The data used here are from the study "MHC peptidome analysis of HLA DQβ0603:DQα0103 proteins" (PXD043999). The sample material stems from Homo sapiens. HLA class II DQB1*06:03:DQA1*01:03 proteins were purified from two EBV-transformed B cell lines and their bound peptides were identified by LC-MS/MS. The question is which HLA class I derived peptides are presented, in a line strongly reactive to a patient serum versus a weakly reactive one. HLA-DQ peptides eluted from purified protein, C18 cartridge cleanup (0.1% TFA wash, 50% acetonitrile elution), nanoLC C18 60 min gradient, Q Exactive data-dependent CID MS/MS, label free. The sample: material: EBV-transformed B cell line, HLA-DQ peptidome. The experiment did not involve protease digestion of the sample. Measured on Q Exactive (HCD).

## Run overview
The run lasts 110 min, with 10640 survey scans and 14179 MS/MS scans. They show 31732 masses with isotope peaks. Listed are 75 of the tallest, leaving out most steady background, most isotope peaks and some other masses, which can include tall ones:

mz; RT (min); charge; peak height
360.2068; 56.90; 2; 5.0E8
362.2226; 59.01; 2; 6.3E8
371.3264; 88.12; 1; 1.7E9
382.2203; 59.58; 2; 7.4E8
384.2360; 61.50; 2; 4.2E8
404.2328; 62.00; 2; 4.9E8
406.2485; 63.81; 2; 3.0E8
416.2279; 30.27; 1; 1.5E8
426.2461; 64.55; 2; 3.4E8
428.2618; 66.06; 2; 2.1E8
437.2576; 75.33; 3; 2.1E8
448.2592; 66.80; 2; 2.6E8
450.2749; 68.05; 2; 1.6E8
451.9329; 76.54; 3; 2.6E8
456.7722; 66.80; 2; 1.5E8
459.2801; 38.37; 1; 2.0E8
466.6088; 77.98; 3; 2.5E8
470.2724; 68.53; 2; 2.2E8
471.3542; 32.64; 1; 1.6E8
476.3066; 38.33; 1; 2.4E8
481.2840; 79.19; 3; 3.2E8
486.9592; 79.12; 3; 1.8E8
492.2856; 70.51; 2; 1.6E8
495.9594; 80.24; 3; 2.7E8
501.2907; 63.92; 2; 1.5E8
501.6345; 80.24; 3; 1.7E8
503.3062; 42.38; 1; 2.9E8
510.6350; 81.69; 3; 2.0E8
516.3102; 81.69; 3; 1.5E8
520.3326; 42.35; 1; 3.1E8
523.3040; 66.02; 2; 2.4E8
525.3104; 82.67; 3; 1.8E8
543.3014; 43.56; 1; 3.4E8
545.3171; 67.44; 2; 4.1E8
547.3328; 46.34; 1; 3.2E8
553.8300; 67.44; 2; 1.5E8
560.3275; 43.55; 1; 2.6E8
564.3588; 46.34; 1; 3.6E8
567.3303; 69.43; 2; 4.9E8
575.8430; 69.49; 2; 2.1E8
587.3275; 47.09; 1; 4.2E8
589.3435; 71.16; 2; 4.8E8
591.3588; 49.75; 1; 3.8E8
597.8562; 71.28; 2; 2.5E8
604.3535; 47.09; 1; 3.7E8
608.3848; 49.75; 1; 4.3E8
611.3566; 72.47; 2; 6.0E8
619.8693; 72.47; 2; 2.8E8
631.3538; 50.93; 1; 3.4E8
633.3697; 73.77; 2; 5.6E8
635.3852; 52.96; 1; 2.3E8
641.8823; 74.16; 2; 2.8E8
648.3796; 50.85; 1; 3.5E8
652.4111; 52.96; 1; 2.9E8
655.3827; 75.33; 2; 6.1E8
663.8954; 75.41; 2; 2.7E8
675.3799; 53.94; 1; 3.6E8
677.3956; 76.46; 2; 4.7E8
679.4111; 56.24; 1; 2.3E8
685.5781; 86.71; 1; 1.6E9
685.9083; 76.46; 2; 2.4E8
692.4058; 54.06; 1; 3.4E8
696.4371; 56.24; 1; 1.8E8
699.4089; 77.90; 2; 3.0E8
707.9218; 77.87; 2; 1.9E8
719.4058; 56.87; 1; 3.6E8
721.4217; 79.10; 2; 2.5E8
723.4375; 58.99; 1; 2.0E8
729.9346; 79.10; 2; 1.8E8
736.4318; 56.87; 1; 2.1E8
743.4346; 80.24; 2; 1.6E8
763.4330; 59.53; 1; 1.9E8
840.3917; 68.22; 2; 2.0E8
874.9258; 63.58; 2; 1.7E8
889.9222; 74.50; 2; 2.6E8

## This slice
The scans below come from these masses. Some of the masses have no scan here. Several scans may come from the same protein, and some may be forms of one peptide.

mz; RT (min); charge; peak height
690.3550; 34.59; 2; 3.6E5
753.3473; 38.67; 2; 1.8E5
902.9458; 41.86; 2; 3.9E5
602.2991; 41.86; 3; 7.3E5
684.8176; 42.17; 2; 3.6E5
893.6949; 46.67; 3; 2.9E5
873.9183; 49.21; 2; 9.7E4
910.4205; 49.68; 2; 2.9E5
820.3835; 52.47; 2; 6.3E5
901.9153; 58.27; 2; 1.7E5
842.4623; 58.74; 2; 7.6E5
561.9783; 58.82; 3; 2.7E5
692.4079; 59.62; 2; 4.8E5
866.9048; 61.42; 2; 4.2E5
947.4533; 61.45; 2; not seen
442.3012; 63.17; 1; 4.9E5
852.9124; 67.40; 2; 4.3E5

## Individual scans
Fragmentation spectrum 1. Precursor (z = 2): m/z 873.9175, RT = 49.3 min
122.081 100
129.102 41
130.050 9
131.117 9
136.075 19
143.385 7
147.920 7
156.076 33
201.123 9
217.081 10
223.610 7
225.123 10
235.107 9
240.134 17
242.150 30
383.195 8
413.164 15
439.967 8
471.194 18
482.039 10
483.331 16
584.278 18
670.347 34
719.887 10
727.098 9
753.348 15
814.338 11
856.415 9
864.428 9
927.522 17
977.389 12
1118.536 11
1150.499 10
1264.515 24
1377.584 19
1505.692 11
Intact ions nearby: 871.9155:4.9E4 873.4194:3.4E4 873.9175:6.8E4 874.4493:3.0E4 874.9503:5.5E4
Fragment matches: 156.08 -> y1 | 471.19 -> y5 | 584.28 -> y6 | 814.34 -> y8 | 977.39 -> y9 | 1264.52 -> y12 | 1377.58 -> y13 | 1505.69 -> y14 | 753.35 -> y14++ | 242.15 -> b2 | 483.33 -> b4 | 225.12 -> b2-NH3 | 136.08 -> imm(Y)
Proposed peptide: LQKLDTAYDDLGNSGH
P(correct): 0.99
Could also be: none
From: Dipeptidyl peptidase 1 (CTSC, P53634)

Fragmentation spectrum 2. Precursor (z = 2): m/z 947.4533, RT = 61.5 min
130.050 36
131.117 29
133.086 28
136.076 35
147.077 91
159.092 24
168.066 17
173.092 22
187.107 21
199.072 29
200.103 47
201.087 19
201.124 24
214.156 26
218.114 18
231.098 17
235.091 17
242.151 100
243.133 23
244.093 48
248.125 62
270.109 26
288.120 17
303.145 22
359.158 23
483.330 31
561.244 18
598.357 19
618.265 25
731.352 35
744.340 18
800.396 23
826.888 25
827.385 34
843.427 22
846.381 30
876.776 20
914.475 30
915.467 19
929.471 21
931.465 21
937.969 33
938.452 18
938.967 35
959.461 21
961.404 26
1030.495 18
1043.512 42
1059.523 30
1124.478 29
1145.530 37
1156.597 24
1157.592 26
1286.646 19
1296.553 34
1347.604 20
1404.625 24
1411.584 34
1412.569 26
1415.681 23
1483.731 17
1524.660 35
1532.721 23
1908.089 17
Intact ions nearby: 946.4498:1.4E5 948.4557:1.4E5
Relative to scan 1, the neutral mass is about 147.07 Da heavier. Shared peaks include that scan's b2 and b4. Shifted by that mass: that scan's y1 to 303.15 (y2 here), y5 to 618.27 (y6 here), y6 to 731.35 (y7 here), y8 to 961.40 (y9 here), y9 to 1124.48 (y10 here).
Fragment matches: 303.15 -> y2 | 561.24 -> y5 | 618.27 -> y6 | 731.35 -> y7 | 846.38 -> y8 | 961.40 -> y9 | 1124.48 -> y10 | 1296.55 -> y12 | 1411.58 -> y13 | 1524.66 -> y14 | 826.89 -> y15++ | 242.15 -> b2 | 483.33 -> b4 | 598.36 -> b5 | 214.16 -> a2 | 938.45 -> prec-H2O++ | 270.11 -> int DTA-H2O | 288.12 -> int DTA | 136.08 -> imm(Y) | 827.39 -> y15++ M+1
Proposed peptide: LQKLDTAYDDLGNSGHF
P(correct): 0.99
Could also be: none
From: Dipeptidyl peptidase 1 (CTSC, P53634)

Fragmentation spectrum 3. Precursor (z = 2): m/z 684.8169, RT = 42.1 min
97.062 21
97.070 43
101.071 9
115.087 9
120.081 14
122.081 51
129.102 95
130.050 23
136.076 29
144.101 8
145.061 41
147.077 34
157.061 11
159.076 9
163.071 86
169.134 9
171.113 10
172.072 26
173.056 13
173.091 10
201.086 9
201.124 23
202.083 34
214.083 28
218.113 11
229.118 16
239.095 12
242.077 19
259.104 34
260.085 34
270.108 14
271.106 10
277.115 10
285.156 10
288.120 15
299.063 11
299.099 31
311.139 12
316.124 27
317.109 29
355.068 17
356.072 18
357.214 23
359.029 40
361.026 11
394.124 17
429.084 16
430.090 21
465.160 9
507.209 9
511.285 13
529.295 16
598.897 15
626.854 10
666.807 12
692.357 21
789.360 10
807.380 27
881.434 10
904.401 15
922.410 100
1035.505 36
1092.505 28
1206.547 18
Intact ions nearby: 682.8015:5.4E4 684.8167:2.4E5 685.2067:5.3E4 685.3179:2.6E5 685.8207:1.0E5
Fragment matches: 163.07 -> y2 | 277.12 -> y3 | 357.21 -> b3 | 529.30 -> b5 | 692.36 -> b6 | 807.38 -> b7 | 922.41 -> b8 | 1035.51 -> b9 | 1092.51 -> b10 | 1206.55 -> b11 | 145.06 -> y2-H2O | 259.10 -> y3-H2O | 260.09 -> y3-NH3 | 316.12 -> y4-H2O | 317.11 -> y4-NH3 | 511.29 -> b5-H2O | 789.36 -> b7-H2O | 904.40 -> b8-H2O | 171.11 -> int LG | 172.07 -> int GN | 173.09 -> int TA | 201.12 -> int LD-CO | 202.08 -> int NS | 229.12 -> int LD | 285.16 -> int LGN | 394.12 -> int YDD | 465.16 -> int AYDD | 507.21 -> int YDDL | 136.08 -> imm(Y)
Proposed peptide: KLDTAYDDLGNSG
P(correct): 0.99
Could also be: none
From: Dipeptidyl peptidase 1 (CTSC, P53634)

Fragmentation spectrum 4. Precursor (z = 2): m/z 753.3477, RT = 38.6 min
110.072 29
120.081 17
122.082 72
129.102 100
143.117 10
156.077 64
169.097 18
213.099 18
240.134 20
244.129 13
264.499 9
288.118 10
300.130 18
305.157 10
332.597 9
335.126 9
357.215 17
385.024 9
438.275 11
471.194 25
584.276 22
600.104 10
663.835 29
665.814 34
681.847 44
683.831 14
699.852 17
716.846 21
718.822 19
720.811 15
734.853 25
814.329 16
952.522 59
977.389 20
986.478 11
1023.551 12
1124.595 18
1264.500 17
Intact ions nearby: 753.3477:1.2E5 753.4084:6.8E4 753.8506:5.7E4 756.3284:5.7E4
Compared with scan 1, this peptide measures about 241.14 Da lighter. Recurring here: scan 1's y1, y5, y6, y8, y9 and y12.
Fragment matches: 156.08 -> y1 | 213.10 -> y2 | 300.13 -> y3 | 471.19 -> y5 | 584.28 -> y6 | 814.33 -> y8 | 977.39 -> y9 | 1264.50 -> y12 | 357.22 -> b3 | 288.12 -> int DTA | 110.07 -> imm(H)
Proposed peptide: KLDTAYDDLGNSGH
P(correct): 0.99
Could also be: none
From: Dipeptidyl peptidase 1 (CTSC, P53634)

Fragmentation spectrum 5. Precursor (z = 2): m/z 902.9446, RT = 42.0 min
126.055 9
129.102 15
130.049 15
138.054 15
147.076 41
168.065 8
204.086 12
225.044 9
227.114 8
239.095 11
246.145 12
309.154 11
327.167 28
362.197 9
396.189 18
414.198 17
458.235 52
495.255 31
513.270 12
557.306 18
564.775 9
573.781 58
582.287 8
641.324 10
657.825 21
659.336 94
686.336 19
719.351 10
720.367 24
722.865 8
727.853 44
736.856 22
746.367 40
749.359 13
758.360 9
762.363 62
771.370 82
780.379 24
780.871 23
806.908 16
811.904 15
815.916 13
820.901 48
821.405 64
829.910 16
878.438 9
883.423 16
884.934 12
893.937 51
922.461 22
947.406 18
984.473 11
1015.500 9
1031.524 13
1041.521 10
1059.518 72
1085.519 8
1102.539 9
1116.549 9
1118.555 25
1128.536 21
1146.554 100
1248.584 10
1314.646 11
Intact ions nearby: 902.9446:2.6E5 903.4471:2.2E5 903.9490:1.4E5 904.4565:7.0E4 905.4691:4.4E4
Fragment matches: 147.08 -> y1 | 246.15 -> y2 | 659.34 -> y7 | 746.37 -> y8 | 883.42 -> y9 | 984.47 -> y10 | 1085.52 -> y11 | 1248.58 -> y12 | 458.24 -> b4 | 557.31 -> b5 | 720.37 -> b6 | 922.46 -> b8 | 1059.52 -> b9 | 1146.55 -> b10 | 573.78 -> b10++ | 1314.65 -> b12 | 657.83 -> b12++ | 686.34 -> b13++ | 736.86 -> b14++ | 780.38 -> b15++ | 829.91 -> b16++ | 130.05 -> y1-NH3 | 641.32 -> y7-H2O | 227.11 -> b2-NH3 | 1128.54 -> b10-H2O | 564.78 -> b10-H2O++ | 727.85 -> b14-H2O++ | 771.37 -> b15-H2O++ | 820.90 -> b16-H2O++ | 1031.52 -> a9 | 1118.56 -> a10 | 893.94 -> prec-H2O++ | 327.17 -> int PAGT | 414.20 -> int PAGTS | 513.27 -> int PAGTSV | 821.41 -> b16-H2O++ M+1
Proposed peptide: SRVDVYTTHSPAGTSVQ
P(correct): 0.99
Could also be: none
From: Lysosomal acid lipase/cholesteryl ester hydrolase (LIPA, P38571)

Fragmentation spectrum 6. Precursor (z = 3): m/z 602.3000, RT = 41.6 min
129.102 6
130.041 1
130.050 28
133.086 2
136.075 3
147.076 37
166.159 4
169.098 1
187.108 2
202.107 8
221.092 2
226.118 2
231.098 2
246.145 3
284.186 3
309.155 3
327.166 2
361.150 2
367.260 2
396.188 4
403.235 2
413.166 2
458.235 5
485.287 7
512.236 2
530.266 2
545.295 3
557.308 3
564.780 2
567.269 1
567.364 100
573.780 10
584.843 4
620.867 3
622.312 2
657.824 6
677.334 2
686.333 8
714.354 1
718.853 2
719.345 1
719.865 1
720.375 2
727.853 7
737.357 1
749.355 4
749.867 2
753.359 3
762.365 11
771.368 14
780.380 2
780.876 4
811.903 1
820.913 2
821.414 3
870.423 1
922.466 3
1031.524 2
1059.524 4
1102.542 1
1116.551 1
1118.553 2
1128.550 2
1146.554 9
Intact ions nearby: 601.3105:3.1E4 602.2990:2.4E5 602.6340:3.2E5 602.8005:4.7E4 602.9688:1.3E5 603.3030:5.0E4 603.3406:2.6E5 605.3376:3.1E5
Same neutral mass as scan 5, in a different charge state and at about the same time. Recurring here: that scan's b9, b10, b10++, b12++, b13++, b15++, y1 and y2.
Fragment matches: 147.08 -> y1 | 246.15 -> y2 | 458.24 -> b4 | 557.31 -> b5 | 720.38 -> b6 | 821.41 -> b7 | 922.47 -> b8 | 1059.52 -> b9 | 530.27 -> b9++ | 1146.55 -> b10 | 573.78 -> b10++ | 622.31 -> b11++ | 657.82 -> b12++ | 686.33 -> b13++ | 780.38 -> b15++ | 130.05 -> y1-NH3 | 1128.55 -> b10-H2O | 564.78 -> b10-H2O++ | 677.33 -> b13-H2O++ | 727.85 -> b14-H2O++ | 771.37 -> b15-H2O++ | 820.91 -> b16-H2O++ | 1031.52 -> a9 | 1118.55 -> a10 | 169.10 -> int PA | 187.11 -> int SV | 226.12 -> int PAG | 327.17 -> int PAGT | 136.08 -> imm(Y) | 780.88 -> b15++ M+1
Proposed peptide: SRVDVYTTHSPAGTSVQ
P(correct): 0.99
Could also be: none
From: Lysosomal acid lipase/cholesteryl ester hydrolase (LIPA, P38571)

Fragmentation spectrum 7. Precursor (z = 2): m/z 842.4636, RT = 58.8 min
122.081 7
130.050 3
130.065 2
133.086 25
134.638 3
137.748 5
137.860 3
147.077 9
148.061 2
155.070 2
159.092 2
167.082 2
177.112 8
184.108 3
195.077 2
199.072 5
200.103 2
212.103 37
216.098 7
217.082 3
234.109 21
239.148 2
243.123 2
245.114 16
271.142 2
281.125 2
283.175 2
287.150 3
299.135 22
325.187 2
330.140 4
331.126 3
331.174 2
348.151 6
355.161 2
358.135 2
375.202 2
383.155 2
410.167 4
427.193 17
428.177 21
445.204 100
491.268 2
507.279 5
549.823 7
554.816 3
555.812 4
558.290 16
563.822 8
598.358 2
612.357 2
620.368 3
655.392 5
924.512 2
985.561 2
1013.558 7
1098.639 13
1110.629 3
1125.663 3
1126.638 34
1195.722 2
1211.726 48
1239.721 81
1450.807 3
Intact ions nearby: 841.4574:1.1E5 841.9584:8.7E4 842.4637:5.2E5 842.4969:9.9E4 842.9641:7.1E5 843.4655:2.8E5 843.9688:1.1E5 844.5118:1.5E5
Fragment matches: 147.08 -> y1 | 234.11 -> y2 | 348.15 -> y3 | 445.20 -> y4 | 558.29 -> y5 | 655.39 -> b5 | 1013.56 -> b8 | 507.28 -> b8++ | 1126.64 -> b9 | 563.82 -> b9++ | 1239.72 -> b10 | 620.37 -> b10++ | 1450.81 -> b12 | 130.05 -> y1-NH3 | 216.10 -> y2-H2O | 217.08 -> y2-NH3 | 330.14 -> y3-H2O | 331.13 -> y3-NH3 | 427.19 -> y4-H2O | 428.18 -> y4-NH3 | 924.51 -> b7-H2O | 554.82 -> b9-H2O++ | 985.56 -> a8 | 1098.64 -> a9 | 1211.73 -> a10 | 184.11 -> int PN-CO | 212.10 -> int PN | 281.13 -> int PNS-H2O | 299.14 -> int PNS | 325.19 -> int IPN | 159.09 -> imm(W)
Proposed peptide: IRKQEWTAIIPNSQ
P(correct): 0.99
Could also be: none
From: T-cell immunomodulatory protein (ITFG1, Q8TB96)

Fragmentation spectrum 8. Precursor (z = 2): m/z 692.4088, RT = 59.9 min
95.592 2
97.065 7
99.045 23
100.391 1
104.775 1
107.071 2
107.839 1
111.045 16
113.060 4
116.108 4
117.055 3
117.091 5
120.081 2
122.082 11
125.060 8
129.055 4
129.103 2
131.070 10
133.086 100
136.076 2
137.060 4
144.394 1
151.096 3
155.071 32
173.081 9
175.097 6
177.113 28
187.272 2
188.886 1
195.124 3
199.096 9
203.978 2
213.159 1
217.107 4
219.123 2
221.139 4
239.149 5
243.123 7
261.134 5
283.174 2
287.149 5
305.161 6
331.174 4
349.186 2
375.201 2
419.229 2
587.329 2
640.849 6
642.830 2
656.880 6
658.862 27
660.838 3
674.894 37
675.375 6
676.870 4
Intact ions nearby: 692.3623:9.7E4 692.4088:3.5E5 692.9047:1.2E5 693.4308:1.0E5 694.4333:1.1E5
Fragment matches: no ion series assigned
Proposed peptide: unassigned

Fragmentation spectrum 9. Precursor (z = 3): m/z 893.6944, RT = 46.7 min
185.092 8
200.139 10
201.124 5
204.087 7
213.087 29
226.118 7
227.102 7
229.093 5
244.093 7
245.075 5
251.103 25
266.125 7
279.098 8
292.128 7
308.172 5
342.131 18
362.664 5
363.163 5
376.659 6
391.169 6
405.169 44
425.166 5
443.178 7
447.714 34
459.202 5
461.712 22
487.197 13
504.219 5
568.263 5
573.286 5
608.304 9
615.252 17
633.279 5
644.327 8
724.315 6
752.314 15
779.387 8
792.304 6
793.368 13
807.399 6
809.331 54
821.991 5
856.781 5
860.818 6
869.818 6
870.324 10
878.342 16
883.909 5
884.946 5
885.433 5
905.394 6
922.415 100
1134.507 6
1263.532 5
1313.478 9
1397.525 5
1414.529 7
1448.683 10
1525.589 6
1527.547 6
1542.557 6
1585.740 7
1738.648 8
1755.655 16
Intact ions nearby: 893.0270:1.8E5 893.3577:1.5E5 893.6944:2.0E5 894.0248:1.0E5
Fragment matches: 279.10 -> b2 | 487.20 -> b4 | 615.25 -> b5 | 752.31 -> b6 | 376.66 -> b6++ | 809.33 -> b7 | 405.17 -> b7++ | 922.42 -> b8 | 461.71 -> b8++ | 1134.51 -> b10 | 1263.53 -> b11 | 870.32 -> y15-H2O++ | 792.30 -> b7-NH3 | 905.39 -> b8-NH3 | 251.10 -> a2 | 459.20 -> a4 | 724.32 -> a6 | 185.09 -> int PD-CO | 200.14 -> int AK | 213.09 -> int PD | 229.09 -> int NN | 244.09 -> int DQ | 245.08 -> int DE | 266.13 -> int HQ | 292.13 -> int YQ | 308.17 -> int HGI | 342.13 -> int PDE | 363.16 -> int YQA | 443.18 -> int PDET
Proposed peptide: DYAHQHGIPDETCNNYQAKDQEC
P(correct): 0.90
Could also be: none
From: Cathepsin Z (CTSZ, Q9UBR2)

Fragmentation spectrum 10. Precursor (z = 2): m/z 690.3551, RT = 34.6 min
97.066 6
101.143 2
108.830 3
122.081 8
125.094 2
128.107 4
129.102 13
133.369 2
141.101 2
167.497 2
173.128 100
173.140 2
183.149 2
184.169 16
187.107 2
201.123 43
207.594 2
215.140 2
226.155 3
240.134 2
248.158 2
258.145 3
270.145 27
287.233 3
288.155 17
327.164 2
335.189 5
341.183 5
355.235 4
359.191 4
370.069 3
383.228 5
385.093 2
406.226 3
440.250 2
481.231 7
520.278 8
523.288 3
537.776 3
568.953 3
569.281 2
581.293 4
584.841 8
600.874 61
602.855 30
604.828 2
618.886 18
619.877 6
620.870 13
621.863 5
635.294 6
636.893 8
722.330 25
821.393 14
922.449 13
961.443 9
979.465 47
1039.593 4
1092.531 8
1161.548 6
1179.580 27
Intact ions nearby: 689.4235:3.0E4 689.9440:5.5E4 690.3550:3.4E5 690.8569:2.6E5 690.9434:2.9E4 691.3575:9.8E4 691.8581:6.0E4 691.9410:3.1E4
Fragment matches: 248.16 -> y2 | 335.19 -> y3 | 406.23 -> y4 | 520.28 -> y5 | 635.29 -> y6 | 722.33 -> y7 | 821.39 -> y8 | 922.45 -> y9 | 979.47 -> y10 | 1179.58 -> y12 | 201.12 -> b2 | 288.16 -> b3 | 129.10 -> y1-H2O | 961.44 -> y10-H2O | 481.23 -> y10-H2O++ | 537.78 -> y11-H2O++ | 581.29 -> y12-H2O++ | 270.15 -> b3-H2O | 383.23 -> b4-H2O | 440.25 -> b5-H2O | 173.13 -> a2 | 187.11 -> int VS | 240.13 -> int SLG-H2O | 258.15 -> int SLG | 359.19 -> int SLGT
Proposed peptide: TVSLGTVSDNASTK
P(correct): 0.99
Could also be: none
From: E3 ubiquitin-protein ligase RNF19A (RNF19A, Q9NV58)

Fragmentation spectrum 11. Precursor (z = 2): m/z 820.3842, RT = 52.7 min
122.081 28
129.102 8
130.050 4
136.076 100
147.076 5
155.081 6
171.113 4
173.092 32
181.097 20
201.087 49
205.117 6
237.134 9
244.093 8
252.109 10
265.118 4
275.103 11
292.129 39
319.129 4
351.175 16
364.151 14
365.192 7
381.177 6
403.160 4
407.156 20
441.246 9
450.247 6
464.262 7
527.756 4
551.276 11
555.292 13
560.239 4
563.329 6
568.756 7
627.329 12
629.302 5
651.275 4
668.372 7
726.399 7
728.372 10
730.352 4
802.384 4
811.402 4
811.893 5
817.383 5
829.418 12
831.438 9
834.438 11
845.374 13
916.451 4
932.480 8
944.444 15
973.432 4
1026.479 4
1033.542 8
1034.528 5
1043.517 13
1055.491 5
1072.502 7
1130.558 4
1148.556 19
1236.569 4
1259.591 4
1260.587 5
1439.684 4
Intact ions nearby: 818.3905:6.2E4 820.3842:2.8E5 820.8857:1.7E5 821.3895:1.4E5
Fragment matches: 205.12 -> y2 | 441.25 -> y4 | 555.29 -> y5 | 668.37 -> y6 | 831.44 -> y7 | 932.48 -> y8 | 1033.54 -> y9 | 1148.56 -> y10 | 1439.68 -> y12 | 201.09 -> b2 | 364.15 -> b3 | 1130.56 -> y10-H2O | 1259.59 -> y11-NH3 | 173.09 -> a2 | 237.13 -> int HV | 244.09 -> int QD | 252.11 -> int NH | 265.12 -> int TY | 292.13 -> int YQ | 351.18 -> int NHV | 365.19 -> int INH | 407.16 -> int YQD | 450.25 -> int NHVV | 464.26 -> int INHV | 136.08 -> imm(Y) | 1260.59 -> y11-NH3 M+1
Proposed peptide: AEYQDTTYINHVVS
P(correct): 0.99
Could also be: none
From: Cathepsin Z (CTSZ, Q9UBR2)

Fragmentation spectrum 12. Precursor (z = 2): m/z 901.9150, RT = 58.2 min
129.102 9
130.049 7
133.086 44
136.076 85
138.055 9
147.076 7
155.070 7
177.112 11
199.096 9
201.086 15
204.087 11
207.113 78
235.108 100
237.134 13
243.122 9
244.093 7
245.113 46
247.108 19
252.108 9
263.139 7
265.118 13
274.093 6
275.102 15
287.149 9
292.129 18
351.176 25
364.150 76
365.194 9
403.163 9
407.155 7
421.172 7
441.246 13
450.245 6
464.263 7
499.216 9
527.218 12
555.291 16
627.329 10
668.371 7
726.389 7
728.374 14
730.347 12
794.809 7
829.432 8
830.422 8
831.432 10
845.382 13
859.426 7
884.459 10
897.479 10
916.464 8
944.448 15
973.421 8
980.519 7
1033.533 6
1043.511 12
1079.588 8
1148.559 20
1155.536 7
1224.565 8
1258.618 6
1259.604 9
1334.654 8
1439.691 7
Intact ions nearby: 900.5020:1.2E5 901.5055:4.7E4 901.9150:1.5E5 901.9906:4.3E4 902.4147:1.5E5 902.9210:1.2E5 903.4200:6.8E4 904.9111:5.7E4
Relative to scan 11, the neutral mass is about 163.06 Da heavier. Recurring here: that scan's y4, y5, y6, y7, y9, y10 and y12. Moved by the same mass: scan 11's b2 to 364.15 (b3 here), b3 to 527.22 (b4 here).
Fragment matches: 441.25 -> y4 | 555.29 -> y5 | 668.37 -> y6 | 831.43 -> y7 | 1033.53 -> y9 | 1148.56 -> y10 | 1439.69 -> y12 | 235.11 -> b2 | 364.15 -> b3 | 527.22 -> b4 | 1258.62 -> y11-H2O | 1259.60 -> y11-NH3 | 207.11 -> a2 | 499.22 -> a4 | 201.09 -> int AE | 237.13 -> int HV | 244.09 -> int QD | 247.11 -> int TY-H2O | 252.11 -> int NH | 265.12 -> int TY | 292.13 -> int YQ | 351.18 -> int NHV | 365.19 -> int INH | 403.16 -> int EYQ-H2O | 407.16 -> int YQD | 421.17 -> int EYQ | 450.25 -> int NHVV | 464.26 -> int INHV | 136.08 -> imm(Y)
Proposed peptide: YAEYQDTTYINHVVS
P(correct): 0.99
Could also be: none
From: Cathepsin Z (CTSZ, Q9UBR2)

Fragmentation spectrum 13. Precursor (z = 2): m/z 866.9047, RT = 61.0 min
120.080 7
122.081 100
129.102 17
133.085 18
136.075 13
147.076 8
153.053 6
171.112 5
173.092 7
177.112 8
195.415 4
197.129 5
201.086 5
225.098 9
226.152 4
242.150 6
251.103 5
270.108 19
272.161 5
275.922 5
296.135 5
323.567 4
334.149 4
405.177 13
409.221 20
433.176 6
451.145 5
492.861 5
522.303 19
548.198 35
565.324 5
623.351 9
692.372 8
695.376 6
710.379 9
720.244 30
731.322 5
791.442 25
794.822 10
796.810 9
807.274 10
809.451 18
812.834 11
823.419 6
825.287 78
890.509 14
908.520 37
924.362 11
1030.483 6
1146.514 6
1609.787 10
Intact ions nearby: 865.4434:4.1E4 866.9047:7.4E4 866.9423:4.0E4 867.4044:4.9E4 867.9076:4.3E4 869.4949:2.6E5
Fragment matches: 825.29 -> y8 | 924.36 -> y9 | 225.10 -> b2 | 296.14 -> b3 | 409.22 -> b4 | 522.30 -> b5 | 623.35 -> b6 | 710.38 -> b7 | 809.45 -> b8 | 908.52 -> b9 | 807.27 -> y8-H2O | 692.37 -> b7-H2O | 791.44 -> b8-H2O | 890.51 -> b9-H2O | 197.13 -> int VP | 270.11 -> int PGD | 272.16 -> int SAL | 451.15 -> int GDYD | 548.20 -> int PGDYD | 136.08 -> imm(Y)
Proposed peptide: HSALITSVVPGDYDGDS
P(correct): 0.99
Could also be: none
From: T-cell immunomodulatory protein (ITFG1, Q8TB96)

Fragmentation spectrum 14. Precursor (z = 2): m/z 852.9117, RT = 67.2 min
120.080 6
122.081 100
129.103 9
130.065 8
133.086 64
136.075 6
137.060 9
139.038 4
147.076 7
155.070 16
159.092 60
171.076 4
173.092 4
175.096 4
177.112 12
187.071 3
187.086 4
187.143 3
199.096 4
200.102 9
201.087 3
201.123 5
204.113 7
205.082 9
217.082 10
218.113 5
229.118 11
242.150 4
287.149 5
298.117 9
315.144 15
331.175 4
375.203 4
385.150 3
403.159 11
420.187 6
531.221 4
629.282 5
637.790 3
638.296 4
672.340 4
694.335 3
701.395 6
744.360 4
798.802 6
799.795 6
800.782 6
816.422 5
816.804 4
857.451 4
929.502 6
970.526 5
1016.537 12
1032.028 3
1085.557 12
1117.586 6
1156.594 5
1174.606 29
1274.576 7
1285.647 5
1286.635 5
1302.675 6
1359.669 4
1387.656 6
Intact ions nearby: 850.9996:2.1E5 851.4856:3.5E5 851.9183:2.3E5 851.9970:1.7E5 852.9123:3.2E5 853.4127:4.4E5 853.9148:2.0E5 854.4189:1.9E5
Fragment matches: 205.08 -> y2 | 701.40 -> y6 | 816.42 -> y7 | 929.50 -> y8 | 1016.54 -> y9 | 1117.59 -> y10 | 1174.61 -> y11 | 1302.68 -> y12 | 217.08 -> b2 | 403.16 -> b3 | 531.22 -> b4 | 1274.58 -> b11 | 637.79 -> b11++ | 1387.66 -> b12 | 694.34 -> b12++ | 187.07 -> y2-H2O | 1156.59 -> y11-H2O | 1285.65 -> y12-NH3 | 385.15 -> b3-H2O | 629.28 -> b11-NH3++ | 1359.67 -> a12 | 159.09 -> imm(W) | 638.30 -> b11++ M+1
Proposed peptide: TDWQGTSIDRNILDA
P(correct): 0.99
Could also be: none
From: Adenosine deaminase 2 (ADA2, Q9NZK5)

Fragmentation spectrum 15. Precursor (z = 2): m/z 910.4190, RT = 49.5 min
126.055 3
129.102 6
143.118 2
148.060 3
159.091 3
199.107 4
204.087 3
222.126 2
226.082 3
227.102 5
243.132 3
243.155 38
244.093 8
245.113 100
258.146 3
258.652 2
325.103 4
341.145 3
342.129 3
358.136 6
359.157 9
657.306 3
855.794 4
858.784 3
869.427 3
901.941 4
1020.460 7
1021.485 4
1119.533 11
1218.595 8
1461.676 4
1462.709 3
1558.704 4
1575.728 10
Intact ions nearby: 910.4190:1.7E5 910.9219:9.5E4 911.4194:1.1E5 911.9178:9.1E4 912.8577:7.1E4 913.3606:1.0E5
Fragment matches: 148.06 -> y1 | 245.11 -> y2 | 359.16 -> y3 | 258.15 -> b2 | 1020.46 -> b9 | 1119.53 -> b10 | 1218.60 -> b11 | 1461.68 -> b13 | 1575.73 -> b14 | 227.10 -> y2-H2O | 341.15 -> y3-H2O | 342.13 -> y3-NH3 | 1558.70 -> b14-NH3 | 226.08 -> int NE-H2O | 244.09 -> int NE | 358.14 -> int NEN | 159.09 -> imm(W)
Proposed peptide: KEWTTTTGDVVNENPE
P(correct): 0.90
Could also be: none
From: Soluble calcium-activated nucleotidase 1 (CANT1, Q8WVQ1)

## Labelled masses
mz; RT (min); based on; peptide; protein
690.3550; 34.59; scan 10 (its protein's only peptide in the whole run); TVSLGTVSDNASTK; RNF19A (rests on one peptide)
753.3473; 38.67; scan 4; KLDTAYDDLGNSGH; CTSC
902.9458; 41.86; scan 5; SRVDVYTTHSPAGTSVQ; LIPA
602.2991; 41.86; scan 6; SRVDVYTTHSPAGTSVQ; LIPA
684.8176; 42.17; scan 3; KLDTAYDDLGNSG; CTSC
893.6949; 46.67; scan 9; DYAHQHGIPDETCNNYQAKDQEC; CTSZ
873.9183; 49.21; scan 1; LQKLDTAYDDLGNSGH; CTSC
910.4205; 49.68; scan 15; KEWTTTTGDVVNENPE; CANT1
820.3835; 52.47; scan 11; AEYQDTTYINHVVS; CTSZ
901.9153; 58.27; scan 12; YAEYQDTTYINHVVS; CTSZ
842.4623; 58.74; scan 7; IRKQEWTAIIPNSQ; ITFG1
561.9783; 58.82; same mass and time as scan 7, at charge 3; IRKQEWTAIIPNSQ; ITFG1
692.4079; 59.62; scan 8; unknown; -
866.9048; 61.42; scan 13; HSALITSVVPGDYDGDS; ITFG1
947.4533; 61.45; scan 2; LQKLDTAYDDLGNSGHF; CTSC
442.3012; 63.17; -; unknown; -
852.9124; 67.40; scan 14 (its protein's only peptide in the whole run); TDWQGTSIDRNILDA; ADA2 (rests on one peptide)

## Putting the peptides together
- Scans 1, 2, 3 and 4: 4 peptides of Dipeptidyl peptidase 1 (CTSC, P53634). These scans cover residues 68-84 of its 463 residues.
- Scans 7 and 13: 2 peptides of T-cell immunomodulatory protein (ITFG1, Q8TB96). These scans cover residues 96-112 and 528-541 of its 612 residues.
- Scans 9, 11 and 12: 3 peptides of Cathepsin Z (CTSZ, Q9UBR2). These scans cover residues 142-164 and 230-244 of its 303 residues.